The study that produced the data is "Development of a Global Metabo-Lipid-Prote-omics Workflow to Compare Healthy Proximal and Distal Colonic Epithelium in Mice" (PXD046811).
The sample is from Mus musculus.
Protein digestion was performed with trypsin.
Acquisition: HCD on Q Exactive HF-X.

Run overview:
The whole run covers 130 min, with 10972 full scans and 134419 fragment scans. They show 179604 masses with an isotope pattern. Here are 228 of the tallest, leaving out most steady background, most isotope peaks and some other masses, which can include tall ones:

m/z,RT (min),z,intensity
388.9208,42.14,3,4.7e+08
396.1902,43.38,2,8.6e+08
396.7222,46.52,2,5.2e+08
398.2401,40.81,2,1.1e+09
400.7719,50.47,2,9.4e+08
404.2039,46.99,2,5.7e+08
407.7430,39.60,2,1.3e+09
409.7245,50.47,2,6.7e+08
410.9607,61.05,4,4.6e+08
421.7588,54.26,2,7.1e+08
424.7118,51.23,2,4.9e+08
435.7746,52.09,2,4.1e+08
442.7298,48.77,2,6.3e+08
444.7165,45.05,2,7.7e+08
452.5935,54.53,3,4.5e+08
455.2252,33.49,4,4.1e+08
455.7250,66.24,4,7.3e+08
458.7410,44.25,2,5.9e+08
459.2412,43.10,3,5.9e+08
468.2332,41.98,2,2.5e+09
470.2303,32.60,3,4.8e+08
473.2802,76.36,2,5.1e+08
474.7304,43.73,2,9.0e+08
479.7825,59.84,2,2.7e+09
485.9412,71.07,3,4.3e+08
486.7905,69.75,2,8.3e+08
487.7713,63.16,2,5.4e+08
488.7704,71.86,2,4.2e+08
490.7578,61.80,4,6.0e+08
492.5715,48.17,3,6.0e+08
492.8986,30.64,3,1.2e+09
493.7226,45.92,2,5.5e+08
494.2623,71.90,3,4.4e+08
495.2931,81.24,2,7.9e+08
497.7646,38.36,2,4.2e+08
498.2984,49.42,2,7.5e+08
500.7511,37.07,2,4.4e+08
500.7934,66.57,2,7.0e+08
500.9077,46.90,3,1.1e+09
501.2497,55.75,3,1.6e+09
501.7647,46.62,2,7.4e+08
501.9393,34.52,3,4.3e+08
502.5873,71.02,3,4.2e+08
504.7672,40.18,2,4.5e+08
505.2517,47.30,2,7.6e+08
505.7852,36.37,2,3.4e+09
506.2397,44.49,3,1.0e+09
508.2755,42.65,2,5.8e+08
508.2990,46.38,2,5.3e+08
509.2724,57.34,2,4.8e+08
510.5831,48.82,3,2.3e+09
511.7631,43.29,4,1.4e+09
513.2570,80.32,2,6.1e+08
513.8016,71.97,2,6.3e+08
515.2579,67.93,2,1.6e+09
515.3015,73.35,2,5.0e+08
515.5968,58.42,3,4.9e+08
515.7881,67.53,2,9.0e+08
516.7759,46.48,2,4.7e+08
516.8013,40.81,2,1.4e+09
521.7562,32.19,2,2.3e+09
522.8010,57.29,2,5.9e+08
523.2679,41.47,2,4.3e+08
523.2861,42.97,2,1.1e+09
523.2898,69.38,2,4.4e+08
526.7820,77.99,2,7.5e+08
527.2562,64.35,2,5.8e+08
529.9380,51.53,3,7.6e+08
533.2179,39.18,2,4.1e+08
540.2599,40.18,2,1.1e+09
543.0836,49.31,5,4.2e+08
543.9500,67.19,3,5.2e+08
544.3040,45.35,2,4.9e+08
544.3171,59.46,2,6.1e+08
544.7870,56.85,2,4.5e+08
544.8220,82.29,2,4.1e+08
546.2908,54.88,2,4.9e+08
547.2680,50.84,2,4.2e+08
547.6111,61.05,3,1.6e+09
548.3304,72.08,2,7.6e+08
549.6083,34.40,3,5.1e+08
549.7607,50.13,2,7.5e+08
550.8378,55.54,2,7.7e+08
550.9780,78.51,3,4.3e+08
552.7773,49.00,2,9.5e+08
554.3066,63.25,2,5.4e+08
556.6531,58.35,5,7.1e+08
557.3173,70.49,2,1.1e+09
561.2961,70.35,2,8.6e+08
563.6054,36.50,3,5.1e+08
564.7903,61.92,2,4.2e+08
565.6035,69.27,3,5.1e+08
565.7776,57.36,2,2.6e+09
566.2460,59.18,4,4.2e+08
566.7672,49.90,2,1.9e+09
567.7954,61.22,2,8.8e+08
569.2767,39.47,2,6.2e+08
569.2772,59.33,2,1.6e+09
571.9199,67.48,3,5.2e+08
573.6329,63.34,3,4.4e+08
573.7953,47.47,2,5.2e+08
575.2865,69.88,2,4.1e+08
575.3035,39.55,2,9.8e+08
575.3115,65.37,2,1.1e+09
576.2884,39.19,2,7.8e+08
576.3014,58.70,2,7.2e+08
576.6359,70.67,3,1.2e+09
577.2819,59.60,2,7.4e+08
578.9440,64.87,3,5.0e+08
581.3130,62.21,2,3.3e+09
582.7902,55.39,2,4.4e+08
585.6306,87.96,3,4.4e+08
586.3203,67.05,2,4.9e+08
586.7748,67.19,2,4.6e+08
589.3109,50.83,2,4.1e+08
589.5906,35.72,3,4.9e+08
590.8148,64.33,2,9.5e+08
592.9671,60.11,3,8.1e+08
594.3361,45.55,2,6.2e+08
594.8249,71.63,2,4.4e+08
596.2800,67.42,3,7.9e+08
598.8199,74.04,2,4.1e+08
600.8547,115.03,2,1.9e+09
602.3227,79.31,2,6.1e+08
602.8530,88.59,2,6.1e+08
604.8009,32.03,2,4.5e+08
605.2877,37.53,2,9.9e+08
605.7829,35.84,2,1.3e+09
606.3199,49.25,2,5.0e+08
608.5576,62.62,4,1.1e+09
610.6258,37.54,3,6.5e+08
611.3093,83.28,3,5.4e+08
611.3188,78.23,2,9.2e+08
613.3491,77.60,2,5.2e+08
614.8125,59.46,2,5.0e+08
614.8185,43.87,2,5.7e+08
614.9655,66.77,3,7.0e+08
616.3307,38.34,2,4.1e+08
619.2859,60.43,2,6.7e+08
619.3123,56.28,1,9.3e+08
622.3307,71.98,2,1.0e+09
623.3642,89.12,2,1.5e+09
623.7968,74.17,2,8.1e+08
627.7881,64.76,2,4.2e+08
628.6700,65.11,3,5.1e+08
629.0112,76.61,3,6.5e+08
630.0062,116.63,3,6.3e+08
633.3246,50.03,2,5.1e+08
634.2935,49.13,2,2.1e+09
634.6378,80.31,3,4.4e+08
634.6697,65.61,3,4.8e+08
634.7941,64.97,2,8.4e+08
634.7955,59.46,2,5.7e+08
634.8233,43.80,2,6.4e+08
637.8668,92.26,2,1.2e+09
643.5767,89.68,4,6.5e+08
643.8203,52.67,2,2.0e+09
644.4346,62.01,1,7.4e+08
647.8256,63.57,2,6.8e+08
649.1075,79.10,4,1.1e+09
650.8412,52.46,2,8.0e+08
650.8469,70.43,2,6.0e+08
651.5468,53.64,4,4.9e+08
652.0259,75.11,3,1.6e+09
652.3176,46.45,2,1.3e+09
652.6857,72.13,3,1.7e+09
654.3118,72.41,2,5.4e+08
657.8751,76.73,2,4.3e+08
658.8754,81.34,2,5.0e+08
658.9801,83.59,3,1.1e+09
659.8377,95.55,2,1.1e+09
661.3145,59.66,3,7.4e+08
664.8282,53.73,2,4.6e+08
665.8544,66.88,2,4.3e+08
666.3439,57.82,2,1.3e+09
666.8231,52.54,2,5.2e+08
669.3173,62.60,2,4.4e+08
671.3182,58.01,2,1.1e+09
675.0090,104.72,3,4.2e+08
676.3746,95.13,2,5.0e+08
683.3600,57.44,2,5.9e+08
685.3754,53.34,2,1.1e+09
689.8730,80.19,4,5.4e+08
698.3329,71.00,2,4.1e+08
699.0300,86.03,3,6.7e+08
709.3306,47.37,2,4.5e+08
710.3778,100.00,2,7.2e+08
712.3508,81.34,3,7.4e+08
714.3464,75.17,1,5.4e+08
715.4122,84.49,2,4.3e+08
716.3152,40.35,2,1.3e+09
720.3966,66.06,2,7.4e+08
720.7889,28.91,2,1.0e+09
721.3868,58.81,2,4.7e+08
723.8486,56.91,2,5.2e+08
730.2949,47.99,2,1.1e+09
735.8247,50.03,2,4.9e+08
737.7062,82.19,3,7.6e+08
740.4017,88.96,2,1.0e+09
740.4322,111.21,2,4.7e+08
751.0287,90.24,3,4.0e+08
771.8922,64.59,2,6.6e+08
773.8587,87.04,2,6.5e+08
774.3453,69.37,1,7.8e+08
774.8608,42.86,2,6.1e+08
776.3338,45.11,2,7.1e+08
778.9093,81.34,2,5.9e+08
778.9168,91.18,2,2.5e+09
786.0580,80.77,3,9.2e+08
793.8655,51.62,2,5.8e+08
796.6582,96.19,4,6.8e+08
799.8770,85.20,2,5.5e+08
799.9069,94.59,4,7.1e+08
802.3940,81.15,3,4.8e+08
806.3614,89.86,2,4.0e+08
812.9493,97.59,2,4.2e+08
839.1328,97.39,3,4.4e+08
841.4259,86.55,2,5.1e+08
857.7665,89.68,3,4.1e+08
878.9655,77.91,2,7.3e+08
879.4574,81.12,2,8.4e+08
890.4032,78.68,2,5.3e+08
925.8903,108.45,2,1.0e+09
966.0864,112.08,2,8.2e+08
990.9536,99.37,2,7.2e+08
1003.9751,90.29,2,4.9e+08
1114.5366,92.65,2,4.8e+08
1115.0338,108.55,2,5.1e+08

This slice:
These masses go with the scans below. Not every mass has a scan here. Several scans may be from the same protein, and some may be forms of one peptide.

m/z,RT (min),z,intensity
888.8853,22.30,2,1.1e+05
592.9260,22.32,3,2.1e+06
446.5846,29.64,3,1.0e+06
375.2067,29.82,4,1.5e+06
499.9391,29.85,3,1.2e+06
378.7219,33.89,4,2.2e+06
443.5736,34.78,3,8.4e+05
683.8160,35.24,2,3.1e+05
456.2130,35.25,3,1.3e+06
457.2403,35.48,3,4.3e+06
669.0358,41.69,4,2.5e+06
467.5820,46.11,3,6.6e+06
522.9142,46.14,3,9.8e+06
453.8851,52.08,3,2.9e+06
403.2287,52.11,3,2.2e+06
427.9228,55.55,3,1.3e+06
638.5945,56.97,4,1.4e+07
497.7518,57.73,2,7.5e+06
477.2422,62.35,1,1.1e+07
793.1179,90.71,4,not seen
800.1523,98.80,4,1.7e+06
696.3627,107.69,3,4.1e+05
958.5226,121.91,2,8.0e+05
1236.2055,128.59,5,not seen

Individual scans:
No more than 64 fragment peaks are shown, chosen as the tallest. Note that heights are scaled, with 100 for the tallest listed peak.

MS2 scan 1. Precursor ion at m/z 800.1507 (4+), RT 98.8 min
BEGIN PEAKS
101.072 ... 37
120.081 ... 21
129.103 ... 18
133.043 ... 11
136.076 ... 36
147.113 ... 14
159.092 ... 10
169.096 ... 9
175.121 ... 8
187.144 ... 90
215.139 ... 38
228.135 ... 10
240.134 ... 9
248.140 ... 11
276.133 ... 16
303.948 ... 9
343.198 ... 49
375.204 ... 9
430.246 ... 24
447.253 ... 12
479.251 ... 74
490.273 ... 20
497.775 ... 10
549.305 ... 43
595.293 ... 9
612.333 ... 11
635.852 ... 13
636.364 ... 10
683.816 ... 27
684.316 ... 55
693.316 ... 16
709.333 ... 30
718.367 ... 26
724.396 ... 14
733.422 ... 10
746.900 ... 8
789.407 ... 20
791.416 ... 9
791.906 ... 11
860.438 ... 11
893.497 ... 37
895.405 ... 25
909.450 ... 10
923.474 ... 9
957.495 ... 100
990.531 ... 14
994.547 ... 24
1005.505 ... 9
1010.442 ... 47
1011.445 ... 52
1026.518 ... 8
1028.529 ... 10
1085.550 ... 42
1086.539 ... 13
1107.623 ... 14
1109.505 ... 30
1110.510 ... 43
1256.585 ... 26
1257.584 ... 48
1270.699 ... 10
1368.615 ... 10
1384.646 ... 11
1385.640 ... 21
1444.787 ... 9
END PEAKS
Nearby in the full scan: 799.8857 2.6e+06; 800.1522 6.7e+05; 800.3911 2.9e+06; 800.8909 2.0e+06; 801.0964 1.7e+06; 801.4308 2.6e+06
Top hit: GRGPIMVNSNYYAMEMLYITPTHIQAAR - 0.90
Protein: Carnitine O-palmitoyltransferase 1, liver isoform (Cpt1a, P97742)
Peak annotations:
175.121  y1
893.497  y8
447.253  y8^2
994.547  y9
497.775  y9^2
1107.623  y10
1270.699  y11
635.852  y11^2
923.474  y16^2
1086.539  y18^2
612.333  b6
1026.518  b10
595.293  b11^2
101.072  Imm-Q
136.076  Imm-Y
Another precursor seems to contribute: TIQFVDWC[Carbamidomethyl]PTGFK (2+), giving y1 147.113, b2 215.139, b3 343.198, y5 549.305, y6 709.333, y8 1010.442, y9 1109.505, y10 1256.585, y11 1384.646

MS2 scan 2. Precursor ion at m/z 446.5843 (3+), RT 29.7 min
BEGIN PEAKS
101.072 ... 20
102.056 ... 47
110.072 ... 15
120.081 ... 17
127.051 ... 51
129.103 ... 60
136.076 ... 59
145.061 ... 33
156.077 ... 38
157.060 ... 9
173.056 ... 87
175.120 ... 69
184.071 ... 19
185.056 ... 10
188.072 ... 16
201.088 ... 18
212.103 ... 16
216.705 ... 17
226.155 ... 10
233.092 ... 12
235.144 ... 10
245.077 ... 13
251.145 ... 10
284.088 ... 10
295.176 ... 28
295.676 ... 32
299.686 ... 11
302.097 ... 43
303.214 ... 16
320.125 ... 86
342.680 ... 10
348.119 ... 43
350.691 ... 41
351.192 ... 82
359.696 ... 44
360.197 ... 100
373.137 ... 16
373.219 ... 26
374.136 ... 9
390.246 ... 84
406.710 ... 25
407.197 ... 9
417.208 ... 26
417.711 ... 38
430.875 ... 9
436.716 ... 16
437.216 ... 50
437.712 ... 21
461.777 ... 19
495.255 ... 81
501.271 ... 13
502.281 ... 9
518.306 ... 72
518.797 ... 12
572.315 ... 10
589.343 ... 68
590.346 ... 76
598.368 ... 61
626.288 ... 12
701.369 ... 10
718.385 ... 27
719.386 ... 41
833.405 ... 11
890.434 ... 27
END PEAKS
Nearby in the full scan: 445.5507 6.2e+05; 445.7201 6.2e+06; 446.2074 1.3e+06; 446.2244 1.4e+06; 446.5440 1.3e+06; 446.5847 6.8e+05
Top hit: no confident match

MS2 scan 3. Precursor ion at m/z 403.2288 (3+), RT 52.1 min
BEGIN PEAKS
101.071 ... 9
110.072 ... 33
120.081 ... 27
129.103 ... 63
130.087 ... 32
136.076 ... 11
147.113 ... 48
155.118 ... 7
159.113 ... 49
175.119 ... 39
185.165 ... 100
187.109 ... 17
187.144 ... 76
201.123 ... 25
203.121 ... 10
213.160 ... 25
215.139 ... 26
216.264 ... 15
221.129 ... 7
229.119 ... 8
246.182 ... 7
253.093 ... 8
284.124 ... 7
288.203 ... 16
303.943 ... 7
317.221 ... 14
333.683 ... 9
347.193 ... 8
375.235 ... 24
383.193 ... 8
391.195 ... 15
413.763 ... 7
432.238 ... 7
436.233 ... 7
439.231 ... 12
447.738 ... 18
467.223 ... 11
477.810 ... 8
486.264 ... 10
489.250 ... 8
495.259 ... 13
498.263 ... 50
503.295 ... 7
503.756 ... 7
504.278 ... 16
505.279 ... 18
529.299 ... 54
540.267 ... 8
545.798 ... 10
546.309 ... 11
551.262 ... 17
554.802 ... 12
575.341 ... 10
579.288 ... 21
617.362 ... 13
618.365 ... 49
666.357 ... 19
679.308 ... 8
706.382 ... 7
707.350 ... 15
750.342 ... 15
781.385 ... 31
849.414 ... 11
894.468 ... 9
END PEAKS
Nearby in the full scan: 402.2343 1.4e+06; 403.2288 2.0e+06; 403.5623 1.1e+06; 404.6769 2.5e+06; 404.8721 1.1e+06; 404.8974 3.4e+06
Top hit: VLTLDHPDAVK - 0.99
Protein: Geranylgeranyl pyrophosphate synthase (Ggps1, Q9WTN0)
Peak annotations:
147.113  y1
246.182  y2
317.221  y3
159.113  y3^2
529.299  y5
666.357  y6
333.683  y6^2
781.385  y7
391.195  y7^2
894.468  y8
447.738  y8^2
498.263  y9^2
554.802  y10^2
213.160  b2
129.103  y1-H2O
130.087  y1-NH3
545.798  y10-H2O^2
185.165  a2
187.144  internal LT-CO
201.123  internal LD-CO
215.139  internal LT
229.119  internal LD
253.093  internal DH
284.124  internal PDA
383.193  internal PDAV
467.223  internal TLDH
110.072  Imm-H

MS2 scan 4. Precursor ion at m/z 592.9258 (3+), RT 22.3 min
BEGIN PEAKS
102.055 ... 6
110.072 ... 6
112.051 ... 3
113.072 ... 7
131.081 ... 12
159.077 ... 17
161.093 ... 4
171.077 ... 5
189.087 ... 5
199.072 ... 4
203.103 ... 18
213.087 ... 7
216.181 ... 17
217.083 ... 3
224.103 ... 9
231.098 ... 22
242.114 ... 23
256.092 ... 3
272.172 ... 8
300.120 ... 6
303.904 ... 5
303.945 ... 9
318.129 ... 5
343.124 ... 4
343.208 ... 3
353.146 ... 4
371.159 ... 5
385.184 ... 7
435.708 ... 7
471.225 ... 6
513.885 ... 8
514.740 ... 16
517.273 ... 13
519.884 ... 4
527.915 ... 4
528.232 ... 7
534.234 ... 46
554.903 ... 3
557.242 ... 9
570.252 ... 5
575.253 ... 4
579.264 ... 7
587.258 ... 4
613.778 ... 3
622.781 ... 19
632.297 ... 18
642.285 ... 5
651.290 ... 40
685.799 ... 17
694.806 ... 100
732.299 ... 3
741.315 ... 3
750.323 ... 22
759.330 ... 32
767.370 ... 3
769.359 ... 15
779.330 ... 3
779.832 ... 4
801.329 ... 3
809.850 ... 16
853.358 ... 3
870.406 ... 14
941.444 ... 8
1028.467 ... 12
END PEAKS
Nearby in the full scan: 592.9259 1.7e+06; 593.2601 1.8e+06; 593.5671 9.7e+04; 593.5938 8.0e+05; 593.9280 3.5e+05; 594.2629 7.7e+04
Top hit: ASTESGSESATHDSSAPR - 0.99
Protein: Small ribosomal subunit protein bS1m (Mrps28, Q9CY16)
Peak annotations:
272.172  y2
343.208  y3
517.273  y5
632.297  y6
769.359  y7
385.184  y7^2
870.406  y8
435.708  y8^2
941.444  y9
471.225  y9^2
1028.467  y10
514.740  y10^2
579.264  y11^2
622.781  y12^2
651.290  y13^2
694.806  y14^2
759.330  y15^2
809.850  y16^2
159.077  b2
570.252  y11-H2O^2
613.778  y12-H2O^2
642.285  y13-H2O^2
685.799  y14-H2O^2
750.323  y15-H2O^2
242.114  b3-H2O
371.159  b4-H2O
131.081  a2
161.093  internal ST-CO
171.077  internal ST-H2O
189.087  internal ST
199.072  internal ES-H2O
203.103  internal TE-CO
213.087  internal TE-H2O
217.083  internal ES
231.098  internal TE
300.120  internal STE-H2O
318.129  internal STE
102.055  Imm-E
110.072  Imm-H

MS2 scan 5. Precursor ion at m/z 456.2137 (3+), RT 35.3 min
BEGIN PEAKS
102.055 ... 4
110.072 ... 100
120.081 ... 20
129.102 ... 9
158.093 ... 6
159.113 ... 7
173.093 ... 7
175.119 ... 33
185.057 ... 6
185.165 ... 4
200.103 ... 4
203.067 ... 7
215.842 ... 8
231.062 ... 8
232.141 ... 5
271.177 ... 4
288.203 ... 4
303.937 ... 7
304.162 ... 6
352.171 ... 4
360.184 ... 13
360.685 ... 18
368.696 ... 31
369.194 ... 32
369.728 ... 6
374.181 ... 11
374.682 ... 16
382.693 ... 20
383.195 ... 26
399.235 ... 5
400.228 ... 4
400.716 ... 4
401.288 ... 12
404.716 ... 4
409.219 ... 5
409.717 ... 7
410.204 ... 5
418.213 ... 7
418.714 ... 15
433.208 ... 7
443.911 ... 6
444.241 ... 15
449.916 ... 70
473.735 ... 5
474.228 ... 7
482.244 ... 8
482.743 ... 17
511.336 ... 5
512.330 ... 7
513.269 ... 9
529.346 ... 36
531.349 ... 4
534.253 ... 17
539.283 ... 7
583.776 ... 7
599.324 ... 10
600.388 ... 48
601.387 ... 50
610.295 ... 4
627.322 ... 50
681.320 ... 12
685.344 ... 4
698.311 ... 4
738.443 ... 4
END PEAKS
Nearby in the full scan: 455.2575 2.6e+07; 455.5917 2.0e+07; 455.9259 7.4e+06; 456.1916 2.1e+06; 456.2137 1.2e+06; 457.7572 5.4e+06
Top hit: AEGYNLKDEDGR - 0.90
Protein: Serine/threonine-protein phosphatase 2A 55 kDa regulatory subunit B delta isoform (Ppp2r2d, Q925E7)
Peak annotations:
175.119  y1
232.141  y2
473.735  y8^2
583.776  y10^2
158.093  y1-NH3
173.093  a2
102.055  Imm-E
Another precursor seems to contribute: RLENNHAQLLR (3+), giving y2 288.203, b3 399.235, y3 401.288, y4 529.346, b5 627.322

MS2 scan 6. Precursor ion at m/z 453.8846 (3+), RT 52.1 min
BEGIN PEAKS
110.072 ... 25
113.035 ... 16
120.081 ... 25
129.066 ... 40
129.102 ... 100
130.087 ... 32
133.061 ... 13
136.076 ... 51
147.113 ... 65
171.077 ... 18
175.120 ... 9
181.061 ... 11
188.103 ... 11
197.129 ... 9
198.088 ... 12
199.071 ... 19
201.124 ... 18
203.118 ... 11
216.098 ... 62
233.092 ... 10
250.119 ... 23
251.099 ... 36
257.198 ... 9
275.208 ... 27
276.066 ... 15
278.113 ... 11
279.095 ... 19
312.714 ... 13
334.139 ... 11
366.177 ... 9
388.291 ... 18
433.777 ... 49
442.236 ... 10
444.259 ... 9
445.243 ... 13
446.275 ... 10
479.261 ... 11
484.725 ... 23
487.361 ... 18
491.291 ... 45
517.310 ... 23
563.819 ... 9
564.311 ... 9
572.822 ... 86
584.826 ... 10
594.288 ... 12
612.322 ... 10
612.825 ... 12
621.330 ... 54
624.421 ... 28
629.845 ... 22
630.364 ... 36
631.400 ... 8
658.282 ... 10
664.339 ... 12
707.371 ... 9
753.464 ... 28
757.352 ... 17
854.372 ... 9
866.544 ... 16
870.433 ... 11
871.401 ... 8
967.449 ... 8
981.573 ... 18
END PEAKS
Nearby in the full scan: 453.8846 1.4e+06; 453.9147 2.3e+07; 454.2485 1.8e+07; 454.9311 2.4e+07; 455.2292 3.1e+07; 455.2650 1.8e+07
Top hit: unknown

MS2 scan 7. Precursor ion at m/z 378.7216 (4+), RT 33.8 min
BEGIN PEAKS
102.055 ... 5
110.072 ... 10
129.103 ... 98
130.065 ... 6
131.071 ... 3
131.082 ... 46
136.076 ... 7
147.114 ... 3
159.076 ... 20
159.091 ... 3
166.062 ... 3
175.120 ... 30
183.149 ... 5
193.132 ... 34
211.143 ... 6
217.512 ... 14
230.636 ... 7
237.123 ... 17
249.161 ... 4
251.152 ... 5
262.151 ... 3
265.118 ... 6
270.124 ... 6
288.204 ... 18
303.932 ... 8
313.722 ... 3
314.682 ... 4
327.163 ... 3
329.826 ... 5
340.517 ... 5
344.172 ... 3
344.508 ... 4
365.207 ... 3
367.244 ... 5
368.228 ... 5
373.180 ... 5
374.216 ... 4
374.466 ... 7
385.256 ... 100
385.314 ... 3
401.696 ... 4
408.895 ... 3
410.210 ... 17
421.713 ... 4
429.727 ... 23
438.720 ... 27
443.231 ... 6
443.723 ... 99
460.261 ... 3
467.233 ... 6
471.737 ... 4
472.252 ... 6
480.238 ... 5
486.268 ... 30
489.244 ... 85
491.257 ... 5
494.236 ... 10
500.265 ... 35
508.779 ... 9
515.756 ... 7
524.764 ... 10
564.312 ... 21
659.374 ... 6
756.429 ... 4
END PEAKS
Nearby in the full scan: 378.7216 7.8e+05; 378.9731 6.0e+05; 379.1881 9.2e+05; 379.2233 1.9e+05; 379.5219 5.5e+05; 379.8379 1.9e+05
Top hit: RTVDREELKPIR - 0.99
Protein: Carnitine O-palmitoyltransferase 1, liver isoform (Cpt1a, P97742)
Peak annotations:
175.120  y1
288.204  y2
385.256  y3
193.132  y3^2
313.722  y5^2
472.252  b4
314.682  b5^2
443.723  b7^2
500.265  b8^2
564.312  b9^2
408.895  b10^3
367.244  y3-H2O
368.228  y3-NH3
491.257  b8-H2O^2
374.216  parent-H2O^4
374.466  parent-NH3^4
102.055  Imm-E

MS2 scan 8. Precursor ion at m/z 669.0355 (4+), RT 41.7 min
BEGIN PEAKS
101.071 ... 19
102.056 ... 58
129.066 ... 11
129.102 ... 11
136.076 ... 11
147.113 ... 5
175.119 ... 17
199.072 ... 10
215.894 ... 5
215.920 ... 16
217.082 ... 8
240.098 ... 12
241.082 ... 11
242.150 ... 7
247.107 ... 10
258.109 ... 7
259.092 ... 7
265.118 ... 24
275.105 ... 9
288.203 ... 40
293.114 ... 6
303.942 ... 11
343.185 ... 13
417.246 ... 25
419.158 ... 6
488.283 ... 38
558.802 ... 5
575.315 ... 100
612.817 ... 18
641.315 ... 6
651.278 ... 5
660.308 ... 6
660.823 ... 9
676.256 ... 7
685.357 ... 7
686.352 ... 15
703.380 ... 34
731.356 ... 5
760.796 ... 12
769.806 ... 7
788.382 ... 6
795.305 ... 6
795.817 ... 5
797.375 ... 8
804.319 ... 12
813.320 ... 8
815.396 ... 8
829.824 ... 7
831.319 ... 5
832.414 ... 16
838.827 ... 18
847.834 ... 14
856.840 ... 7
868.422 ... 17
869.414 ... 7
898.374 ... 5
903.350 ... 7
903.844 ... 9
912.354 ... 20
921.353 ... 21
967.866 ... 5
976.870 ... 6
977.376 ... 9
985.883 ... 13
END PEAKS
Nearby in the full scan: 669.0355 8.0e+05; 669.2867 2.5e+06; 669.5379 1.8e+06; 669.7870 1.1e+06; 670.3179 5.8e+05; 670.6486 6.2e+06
Top hit: EYGSQEGKHEYDDSSEEQSAEIR - 0.99
Protein: a variant or close relative of RNA-binding protein 10 (Rbm10, Q99KG3)
Peak annotations:
175.119  y1
288.203  y2
417.246  y3
488.283  y4
575.315  y5
703.380  y6
832.414  y7
293.114  b2
769.806  b13^2
813.320  b14^2
856.840  b15^2
921.353  b16^2
985.883  b17^2
685.357  y6-H2O
686.352  y6-NH3
343.185  y6-H2O^2
815.396  y7-NH3
275.105  b2-H2O
419.158  b4-H2O
676.256  b6-H2O
760.796  b13-H2O^2
804.319  b14-H2O^2
847.834  b15-H2O^2
912.354  b16-H2O^2
976.870  b17-H2O^2
977.376  b17-NH3^2
102.056  a1
265.118  a2
199.072  internal SE-H2O
217.082  internal SE
240.098  internal QE-H2O
241.082  internal EE-H2O
258.109  internal QE
259.092  internal EE
101.071  Imm-Q
136.076  Imm-Y

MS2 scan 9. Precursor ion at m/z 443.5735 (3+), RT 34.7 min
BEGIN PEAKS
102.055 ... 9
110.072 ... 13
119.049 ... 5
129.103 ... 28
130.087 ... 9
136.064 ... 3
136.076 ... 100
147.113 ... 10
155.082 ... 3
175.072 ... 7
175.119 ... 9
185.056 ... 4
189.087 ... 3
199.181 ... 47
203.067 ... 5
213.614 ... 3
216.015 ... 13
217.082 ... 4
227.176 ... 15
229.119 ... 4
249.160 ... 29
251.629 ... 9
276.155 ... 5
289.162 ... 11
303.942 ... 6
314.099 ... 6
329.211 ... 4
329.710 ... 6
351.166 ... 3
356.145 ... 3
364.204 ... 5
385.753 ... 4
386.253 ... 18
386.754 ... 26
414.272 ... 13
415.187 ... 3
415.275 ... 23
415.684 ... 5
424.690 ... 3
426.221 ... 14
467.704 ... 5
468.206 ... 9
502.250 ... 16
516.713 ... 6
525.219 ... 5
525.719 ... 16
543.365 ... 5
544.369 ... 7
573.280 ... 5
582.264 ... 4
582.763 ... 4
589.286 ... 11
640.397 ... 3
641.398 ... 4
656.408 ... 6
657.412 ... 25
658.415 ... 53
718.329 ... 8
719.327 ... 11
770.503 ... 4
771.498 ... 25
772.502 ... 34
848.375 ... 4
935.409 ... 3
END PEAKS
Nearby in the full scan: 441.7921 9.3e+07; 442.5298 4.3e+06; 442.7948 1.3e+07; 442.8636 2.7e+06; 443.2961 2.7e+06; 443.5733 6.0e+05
Top hit: LKELNGTAPEEK - 0.75
Protein: Phospholipase A-2-activating protein (Plaa, P27612), if the peptide is right
Peak annotations:
147.113  y1
276.155  y2
502.250  y4
251.629  y4^2
129.103  y1-H2O
130.087  y1-NH3
102.055  Imm-E

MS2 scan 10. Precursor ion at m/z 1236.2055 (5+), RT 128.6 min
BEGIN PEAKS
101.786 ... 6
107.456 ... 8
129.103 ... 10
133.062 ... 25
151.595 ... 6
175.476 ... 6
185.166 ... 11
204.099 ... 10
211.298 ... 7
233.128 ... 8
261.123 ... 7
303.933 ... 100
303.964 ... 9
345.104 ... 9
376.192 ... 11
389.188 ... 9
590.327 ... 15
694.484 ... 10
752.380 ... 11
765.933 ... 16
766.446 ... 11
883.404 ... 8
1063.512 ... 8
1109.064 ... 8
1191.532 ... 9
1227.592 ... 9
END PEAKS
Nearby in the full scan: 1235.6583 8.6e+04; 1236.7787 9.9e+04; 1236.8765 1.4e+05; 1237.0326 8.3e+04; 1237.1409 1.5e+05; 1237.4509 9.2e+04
Top hit: no confident match

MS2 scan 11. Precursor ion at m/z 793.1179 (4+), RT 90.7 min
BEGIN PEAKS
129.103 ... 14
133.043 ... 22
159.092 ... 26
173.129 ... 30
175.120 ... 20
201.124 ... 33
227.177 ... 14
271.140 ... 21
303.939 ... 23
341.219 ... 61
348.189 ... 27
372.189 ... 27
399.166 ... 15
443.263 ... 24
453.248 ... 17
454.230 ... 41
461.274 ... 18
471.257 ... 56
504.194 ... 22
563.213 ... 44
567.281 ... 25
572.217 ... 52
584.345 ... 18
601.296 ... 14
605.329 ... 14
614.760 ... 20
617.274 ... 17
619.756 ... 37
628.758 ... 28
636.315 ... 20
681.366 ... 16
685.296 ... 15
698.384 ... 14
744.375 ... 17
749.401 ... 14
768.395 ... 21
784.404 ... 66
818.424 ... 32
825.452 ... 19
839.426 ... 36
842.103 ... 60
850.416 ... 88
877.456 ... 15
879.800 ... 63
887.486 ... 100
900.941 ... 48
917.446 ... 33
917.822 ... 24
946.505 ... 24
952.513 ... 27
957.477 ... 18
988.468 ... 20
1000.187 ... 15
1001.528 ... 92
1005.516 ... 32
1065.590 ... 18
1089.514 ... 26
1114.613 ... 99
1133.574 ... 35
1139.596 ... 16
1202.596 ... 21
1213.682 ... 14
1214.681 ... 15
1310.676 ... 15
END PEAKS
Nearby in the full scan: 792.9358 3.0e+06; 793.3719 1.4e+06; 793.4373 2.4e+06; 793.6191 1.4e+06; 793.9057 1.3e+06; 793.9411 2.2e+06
Top hit: DGSFHHTC[Carbamidomethyl]GGSLITPDWVLTAGHC[Carbamidomethyl]ISTSR - 0.90
Protein: Chymotrypsin-like elastase family member 3B (Cela3b, Q9CQ52)
Peak annotations:
175.120  y1
988.468  y9
1089.514  y10
1202.596  y11
744.375  y13^2
850.416  y15^2
567.281  y15^3
900.941  y16^2
957.477  y17^2
572.217  b11^2
628.758  b12^2
685.296  b13^2
1005.516  y18-NH3^2
563.213  b11-H2O^2
619.756  b12-H2O^2
399.166  internal PDW
133.043  Imm-C(cam)
159.092  Imm-W
Another precursor seems to contribute: QFGGMLLAYSGVQSK (2+), giving y4 461.274, y6 605.329, y7 768.395, b8 818.424, y8 839.426, y9 952.513, y10 1065.590, y13 1310.676

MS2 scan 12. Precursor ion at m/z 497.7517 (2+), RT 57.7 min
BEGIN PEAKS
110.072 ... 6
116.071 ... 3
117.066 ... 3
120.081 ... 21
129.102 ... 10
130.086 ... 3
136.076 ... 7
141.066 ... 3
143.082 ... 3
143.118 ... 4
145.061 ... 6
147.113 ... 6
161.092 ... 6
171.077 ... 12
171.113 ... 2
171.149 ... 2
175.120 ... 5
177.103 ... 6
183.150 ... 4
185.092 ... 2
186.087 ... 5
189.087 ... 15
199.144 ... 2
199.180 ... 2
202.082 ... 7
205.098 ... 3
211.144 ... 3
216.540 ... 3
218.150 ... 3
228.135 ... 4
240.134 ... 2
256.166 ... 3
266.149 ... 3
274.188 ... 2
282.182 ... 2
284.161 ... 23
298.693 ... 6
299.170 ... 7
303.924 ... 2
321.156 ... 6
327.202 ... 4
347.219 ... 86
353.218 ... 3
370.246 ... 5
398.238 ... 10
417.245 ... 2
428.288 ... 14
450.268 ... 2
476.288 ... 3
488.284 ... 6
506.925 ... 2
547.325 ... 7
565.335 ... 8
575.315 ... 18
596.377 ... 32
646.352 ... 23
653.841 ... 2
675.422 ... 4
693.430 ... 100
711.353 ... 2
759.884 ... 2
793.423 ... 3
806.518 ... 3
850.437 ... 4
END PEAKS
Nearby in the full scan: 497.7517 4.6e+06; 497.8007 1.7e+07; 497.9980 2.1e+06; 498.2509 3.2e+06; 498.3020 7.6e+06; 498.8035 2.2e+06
Top hit: SGGFASALER - 0.99
Protein: Small ribosomal subunit protein bS1m (Mrps28, Q9CY16)
Peak annotations:
175.120  y1
417.245  y3
488.284  y4
575.315  y5
646.352  y6
793.423  y7
850.437  y8
145.061  b2
202.082  b3
117.066  a2
120.081  Imm-F

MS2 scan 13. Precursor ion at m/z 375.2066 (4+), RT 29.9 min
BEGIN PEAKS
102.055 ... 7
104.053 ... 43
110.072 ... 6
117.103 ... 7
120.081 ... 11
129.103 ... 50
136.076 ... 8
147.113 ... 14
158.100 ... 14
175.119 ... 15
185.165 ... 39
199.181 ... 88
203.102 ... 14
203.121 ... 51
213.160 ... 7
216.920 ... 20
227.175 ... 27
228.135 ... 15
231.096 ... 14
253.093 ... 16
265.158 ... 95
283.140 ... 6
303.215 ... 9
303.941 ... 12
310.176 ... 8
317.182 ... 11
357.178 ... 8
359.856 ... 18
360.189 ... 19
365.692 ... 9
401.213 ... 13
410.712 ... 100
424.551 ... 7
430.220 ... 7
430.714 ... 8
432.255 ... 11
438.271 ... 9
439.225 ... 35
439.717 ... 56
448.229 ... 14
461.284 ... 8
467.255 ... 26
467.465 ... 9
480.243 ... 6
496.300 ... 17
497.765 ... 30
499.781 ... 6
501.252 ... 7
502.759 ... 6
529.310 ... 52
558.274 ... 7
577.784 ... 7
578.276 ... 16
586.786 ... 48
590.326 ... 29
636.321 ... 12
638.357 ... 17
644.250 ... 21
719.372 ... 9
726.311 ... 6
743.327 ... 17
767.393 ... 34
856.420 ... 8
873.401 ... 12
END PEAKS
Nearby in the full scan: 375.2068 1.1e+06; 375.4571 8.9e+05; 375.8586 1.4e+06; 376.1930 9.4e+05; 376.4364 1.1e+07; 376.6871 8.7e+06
Top hit: ILVGNKNDDPERK - 0.99
Protein: Ras-related protein Rab-35 (Rab35, Q6PHN9)
Peak annotations:
147.113  y1
303.215  y2
432.255  y3
529.310  y4
265.158  y4^2
873.401  y7
501.252  y8^2
558.274  y9^2
586.786  y10^2
636.321  y11^2
424.551  y11^3
227.175  b2
129.103  y1-H2O
577.784  y10-H2O^2
578.276  y10-NH3^2
199.181  a2
102.055  Imm-E

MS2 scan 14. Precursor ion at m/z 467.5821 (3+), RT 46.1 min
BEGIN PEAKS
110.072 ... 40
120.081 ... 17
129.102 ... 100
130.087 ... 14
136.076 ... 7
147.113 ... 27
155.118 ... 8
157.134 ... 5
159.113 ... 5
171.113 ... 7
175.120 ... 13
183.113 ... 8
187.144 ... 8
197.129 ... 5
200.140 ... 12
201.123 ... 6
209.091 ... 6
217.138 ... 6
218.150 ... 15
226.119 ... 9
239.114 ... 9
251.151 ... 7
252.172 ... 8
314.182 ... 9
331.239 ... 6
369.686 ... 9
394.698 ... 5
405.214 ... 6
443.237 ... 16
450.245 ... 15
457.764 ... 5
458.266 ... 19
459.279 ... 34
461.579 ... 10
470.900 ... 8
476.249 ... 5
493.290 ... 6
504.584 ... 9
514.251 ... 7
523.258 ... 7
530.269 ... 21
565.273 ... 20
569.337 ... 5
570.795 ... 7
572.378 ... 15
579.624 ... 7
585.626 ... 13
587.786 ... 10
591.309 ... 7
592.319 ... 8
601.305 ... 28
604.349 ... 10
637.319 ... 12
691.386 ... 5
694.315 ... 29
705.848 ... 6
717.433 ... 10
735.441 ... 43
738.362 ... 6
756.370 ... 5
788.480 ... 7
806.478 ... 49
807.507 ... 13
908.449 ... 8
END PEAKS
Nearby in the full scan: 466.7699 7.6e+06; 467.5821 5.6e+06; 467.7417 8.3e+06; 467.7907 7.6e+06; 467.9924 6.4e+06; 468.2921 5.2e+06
Top hit: NKIHTLEDFQR - 0.99
Protein: 3-hydroxyacyl-CoA dehydrogenase type-2 (Hsd17b10, O08756)
Peak annotations:
175.120  y1
450.245  y3
565.273  y4
694.315  y5
908.449  y7
523.258  y8^2
493.290  b4
476.249  b8^2
514.251  y8-H2O^2
570.795  y9-H2O^2
226.119  b2-NH3
461.579  parent-H2O^3
110.072  Imm-H
120.081  Imm-F
Another precursor seems to contribute: KAYGLALAK (2+), giving y1 147.113, b2 200.140, y2 218.150, y6 572.378, b6 604.349, b7 717.433, y7 735.441, y8 806.478

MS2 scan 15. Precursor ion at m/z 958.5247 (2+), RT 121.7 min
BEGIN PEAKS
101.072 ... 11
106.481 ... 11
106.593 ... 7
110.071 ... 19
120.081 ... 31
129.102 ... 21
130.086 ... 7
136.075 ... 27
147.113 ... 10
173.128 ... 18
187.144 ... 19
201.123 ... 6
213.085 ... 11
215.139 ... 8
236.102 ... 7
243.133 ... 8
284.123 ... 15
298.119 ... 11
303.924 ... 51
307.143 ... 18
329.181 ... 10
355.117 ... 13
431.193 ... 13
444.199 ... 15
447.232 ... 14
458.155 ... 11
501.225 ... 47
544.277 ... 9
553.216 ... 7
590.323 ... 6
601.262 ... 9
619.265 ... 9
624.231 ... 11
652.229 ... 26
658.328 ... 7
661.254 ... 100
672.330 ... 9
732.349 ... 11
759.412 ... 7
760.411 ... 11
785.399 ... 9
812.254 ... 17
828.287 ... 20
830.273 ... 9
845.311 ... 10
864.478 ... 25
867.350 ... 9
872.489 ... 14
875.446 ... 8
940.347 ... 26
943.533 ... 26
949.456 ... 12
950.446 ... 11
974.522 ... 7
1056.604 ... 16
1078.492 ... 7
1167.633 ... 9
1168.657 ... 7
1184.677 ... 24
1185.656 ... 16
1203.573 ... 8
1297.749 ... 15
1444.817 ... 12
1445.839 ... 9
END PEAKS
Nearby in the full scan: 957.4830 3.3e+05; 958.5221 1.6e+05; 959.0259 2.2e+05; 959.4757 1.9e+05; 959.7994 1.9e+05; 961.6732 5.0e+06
Top hit: TSPDAFIQLALQLAHYK - 0.90
Protein: Carnitine O-palmitoyltransferase 1, liver isoform (Cpt1a, P97742)
Peak annotations:
147.113  y1
447.232  y3
759.412  y6
872.489  y7
943.533  y8
1056.604  y9
1184.677  y10
1297.749  y11
1444.817  y12
864.478  y15^2
619.265  b6
732.349  b7
129.102  y1-H2O
130.086  y1-NH3
1167.633  y10-NH3
601.262  b6-H2O
284.123  internal PDA
672.330  internal PDAFIQ
110.071  Imm-H
120.081  Imm-F
136.075  Imm-Y

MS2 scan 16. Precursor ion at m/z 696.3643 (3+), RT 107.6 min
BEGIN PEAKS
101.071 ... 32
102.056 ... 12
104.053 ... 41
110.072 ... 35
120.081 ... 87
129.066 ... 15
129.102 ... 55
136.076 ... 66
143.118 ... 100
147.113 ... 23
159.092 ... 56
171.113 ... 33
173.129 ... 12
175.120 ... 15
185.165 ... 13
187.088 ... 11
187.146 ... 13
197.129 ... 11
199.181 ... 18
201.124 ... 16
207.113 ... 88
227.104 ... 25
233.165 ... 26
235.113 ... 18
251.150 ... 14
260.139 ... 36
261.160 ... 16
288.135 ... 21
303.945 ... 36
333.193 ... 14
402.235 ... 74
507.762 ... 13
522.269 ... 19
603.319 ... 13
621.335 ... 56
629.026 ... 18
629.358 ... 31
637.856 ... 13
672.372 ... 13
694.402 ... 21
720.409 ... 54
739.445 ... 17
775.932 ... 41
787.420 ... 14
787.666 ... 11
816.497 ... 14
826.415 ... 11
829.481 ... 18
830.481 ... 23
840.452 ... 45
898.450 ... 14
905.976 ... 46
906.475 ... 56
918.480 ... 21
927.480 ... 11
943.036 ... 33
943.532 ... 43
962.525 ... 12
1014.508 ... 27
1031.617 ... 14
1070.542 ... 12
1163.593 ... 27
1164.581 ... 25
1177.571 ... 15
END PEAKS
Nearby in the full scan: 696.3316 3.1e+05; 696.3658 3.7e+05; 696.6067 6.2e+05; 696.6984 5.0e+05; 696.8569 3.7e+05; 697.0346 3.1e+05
Top hit: SFQIALHIYPMNPELWK - 0.90
Protein: Tetratricopeptide repeat protein 33 (Ttc33, Q9D6K7)
Peak annotations:
147.113  y1
333.193  y2
672.372  y5
1014.508  y8
507.762  y8^2
1177.571  y9
129.102  y1-H2O
918.480  y15-NH3^2
207.113  a2
101.071  Imm-Q
102.056  Imm-E
104.053  Imm-M
110.072  Imm-H
120.081  Imm-F
136.076  Imm-Y
159.092  Imm-W

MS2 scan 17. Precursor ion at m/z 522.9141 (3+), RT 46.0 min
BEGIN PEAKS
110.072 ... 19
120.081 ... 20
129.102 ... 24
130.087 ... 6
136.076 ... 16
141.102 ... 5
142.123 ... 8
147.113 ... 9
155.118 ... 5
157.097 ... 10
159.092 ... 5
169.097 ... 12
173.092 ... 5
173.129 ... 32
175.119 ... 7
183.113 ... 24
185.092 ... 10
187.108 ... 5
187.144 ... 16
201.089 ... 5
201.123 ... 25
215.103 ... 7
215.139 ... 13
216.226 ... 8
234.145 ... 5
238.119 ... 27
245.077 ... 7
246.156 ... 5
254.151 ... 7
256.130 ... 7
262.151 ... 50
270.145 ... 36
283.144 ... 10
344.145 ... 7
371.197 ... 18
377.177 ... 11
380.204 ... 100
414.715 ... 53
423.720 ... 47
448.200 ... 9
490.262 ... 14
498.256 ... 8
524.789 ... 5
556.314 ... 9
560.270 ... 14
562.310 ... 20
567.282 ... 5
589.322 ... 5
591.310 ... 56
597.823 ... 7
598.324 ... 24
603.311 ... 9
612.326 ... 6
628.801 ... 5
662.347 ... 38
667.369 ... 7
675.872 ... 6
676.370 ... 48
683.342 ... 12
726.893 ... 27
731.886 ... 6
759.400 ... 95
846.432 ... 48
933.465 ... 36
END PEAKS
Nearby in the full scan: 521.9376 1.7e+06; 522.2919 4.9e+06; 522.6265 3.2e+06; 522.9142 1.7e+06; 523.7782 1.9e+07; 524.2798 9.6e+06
Top hit: FYHPEKDDGMLSK - 0.65; else FYHPDKEDGMLSK - 0.25
Protein: Complement C3 (C3, P01027), if the peptide is right
Peak annotations, assuming the first:
147.113  y1
234.145  y2
560.270  y10^2
628.801  y11^2
448.200  b3
129.102  y1-H2O
130.087  y1-NH3
283.144  a2
110.072  Imm-H
120.081  Imm-F
136.076  Imm-Y

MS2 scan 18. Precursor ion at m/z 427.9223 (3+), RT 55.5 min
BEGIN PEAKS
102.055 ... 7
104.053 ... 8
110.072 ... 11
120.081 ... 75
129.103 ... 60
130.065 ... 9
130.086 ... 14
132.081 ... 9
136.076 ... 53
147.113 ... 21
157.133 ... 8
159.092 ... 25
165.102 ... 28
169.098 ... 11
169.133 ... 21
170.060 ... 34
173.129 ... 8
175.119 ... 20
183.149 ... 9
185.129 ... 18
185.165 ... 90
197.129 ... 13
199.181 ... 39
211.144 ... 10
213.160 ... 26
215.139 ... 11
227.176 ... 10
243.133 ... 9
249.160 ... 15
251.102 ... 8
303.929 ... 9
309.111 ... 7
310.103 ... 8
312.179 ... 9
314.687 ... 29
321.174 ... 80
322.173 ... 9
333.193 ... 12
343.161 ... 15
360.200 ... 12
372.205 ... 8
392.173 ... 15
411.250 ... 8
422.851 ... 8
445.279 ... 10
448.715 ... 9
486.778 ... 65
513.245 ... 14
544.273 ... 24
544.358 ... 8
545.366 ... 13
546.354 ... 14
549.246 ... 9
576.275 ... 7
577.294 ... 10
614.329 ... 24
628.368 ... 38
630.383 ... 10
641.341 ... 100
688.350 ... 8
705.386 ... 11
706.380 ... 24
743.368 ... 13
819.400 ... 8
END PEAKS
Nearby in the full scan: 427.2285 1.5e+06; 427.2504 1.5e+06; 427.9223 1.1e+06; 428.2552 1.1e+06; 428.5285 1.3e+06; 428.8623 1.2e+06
Top hit: LPVPAVKDTVSR - 0.90
Protein: Carnitine O-palmitoyltransferase 1, liver isoform (Cpt1a, P97742)
Peak annotations:
175.119  y1
577.294  y5
705.386  y6
486.778  y9^2
211.144  b2
183.149  a2

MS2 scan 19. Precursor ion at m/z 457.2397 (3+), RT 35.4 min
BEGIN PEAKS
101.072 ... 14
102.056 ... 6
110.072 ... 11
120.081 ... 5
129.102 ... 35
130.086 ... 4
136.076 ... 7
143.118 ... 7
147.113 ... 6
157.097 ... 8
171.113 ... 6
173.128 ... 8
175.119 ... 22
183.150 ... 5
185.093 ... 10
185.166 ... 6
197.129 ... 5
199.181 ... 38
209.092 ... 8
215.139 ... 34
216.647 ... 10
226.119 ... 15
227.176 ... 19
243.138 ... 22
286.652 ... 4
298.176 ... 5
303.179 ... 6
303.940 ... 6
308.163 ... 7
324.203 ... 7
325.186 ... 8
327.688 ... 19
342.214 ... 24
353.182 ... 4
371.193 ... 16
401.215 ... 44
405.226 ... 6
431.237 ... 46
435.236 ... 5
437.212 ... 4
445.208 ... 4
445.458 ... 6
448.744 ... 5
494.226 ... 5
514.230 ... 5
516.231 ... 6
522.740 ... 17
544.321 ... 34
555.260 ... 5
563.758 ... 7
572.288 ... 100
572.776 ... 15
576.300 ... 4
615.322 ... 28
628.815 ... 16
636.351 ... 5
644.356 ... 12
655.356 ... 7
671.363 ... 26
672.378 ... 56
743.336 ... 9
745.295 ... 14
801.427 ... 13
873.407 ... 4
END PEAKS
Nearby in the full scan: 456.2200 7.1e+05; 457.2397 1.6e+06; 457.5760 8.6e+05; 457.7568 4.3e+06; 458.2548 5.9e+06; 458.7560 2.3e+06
Relative to scan 13, the neutral mass is about 128.10 Da lighter. The peaks in common include that scan's b2. Shifted by that mass, divided by the ion's charge: scan 13's y2 to 175.119 (y1 here), y4 to 401.215 (y3 here), y8^2 to 437.212 (y7^2 here), y9^2 to 494.226 (y8^2 here), y10^2 to 522.740 (y9^2 here).
Top hit: ILVGNKNDDPER - 0.99
Protein: Ras-related protein Rab-35 (Rab35, Q6PHN9)
Peak annotations:
175.119  y1
401.215  y3
873.407  y7
437.212  y7^2
494.226  y8^2
522.740  y9^2
628.815  y11^2
227.176  b2
514.230  y9-NH3^2
563.758  y10-NH3^2
199.181  a2
102.056  Imm-E
Another precursor seems to contribute: LEQLGAQR (2+), giving y2 303.179, b3 371.193, y4 431.237, y5 544.321, y6 672.378, y7 801.427

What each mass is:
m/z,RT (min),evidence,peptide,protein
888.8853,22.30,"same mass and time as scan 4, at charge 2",ASTESGSESATHDSSAPR,Mrps28
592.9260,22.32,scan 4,ASTESGSESATHDSSAPR,Mrps28
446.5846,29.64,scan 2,unlabelled,-
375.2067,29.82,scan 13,ILVGNKNDDPERK,Rab35
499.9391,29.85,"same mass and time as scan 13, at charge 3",ILVGNKNDDPERK,Rab35
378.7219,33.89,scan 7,RTVDREELKPIR,Cpt1a
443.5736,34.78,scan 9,LKELNGTAPEEK (uncertain),"Plaa, if the peptide is right"
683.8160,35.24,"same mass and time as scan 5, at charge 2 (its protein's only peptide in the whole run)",AEGYNLKDEDGR,Ppp2r2d (rests on one peptide)
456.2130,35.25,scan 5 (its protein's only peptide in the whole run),AEGYNLKDEDGR,Ppp2r2d (rests on one peptide)
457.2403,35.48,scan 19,ILVGNKNDDPER,Rab35
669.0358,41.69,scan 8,EYGSQEGKHEYDDSSEEQSAEIR,a variant or close relative of Rbm10
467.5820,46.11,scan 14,NKIHTLEDFQR,Hsd17b10
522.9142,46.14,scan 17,FYHPEKDDGMLSK (uncertain),"C3, if the peptide is right"
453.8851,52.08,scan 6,unlabelled,-
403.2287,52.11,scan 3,VLTLDHPDAVK,Ggps1
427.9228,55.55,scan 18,LPVPAVKDTVSR,Cpt1a
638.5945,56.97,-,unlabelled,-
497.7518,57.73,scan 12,SGGFASALER,Mrps28
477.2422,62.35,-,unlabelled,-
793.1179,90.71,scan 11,DGSFHHTC[Carbamidomethyl]GGSLITPDWVLTAGHC[Carbamidomethyl]ISTSR,Cela3b
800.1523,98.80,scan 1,GRGPIMVNSNYYAMEMLYITPTHIQAAR,Cpt1a
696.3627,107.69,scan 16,SFQIALHIYPMNPELWK,Ttc33
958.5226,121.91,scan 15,TSPDAFIQLALQLAHYK,Cpt1a
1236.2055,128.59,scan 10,unlabelled,-

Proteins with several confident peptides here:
- Scans 1, 7, 15 and 18: 4 peptides of Carnitine O-palmitoyltransferase 1, liver isoform (Cpt1a, P97742). These scans cover residues 174-185, 244-271, 284-295 and 564-580 of its 773 residues.
- Scans 4 and 12: 2 peptides of Small ribosomal subunit protein bS1m (Mrps28, Q9CY16). These scans cover residues 29-46 and 49-58 of its 186 residues.
- Scans 13 and 19: 2 peptides of Ras-related protein Rab-35 (Rab35, Q6PHN9). These scans cover residues 116-128 of its 201 residues.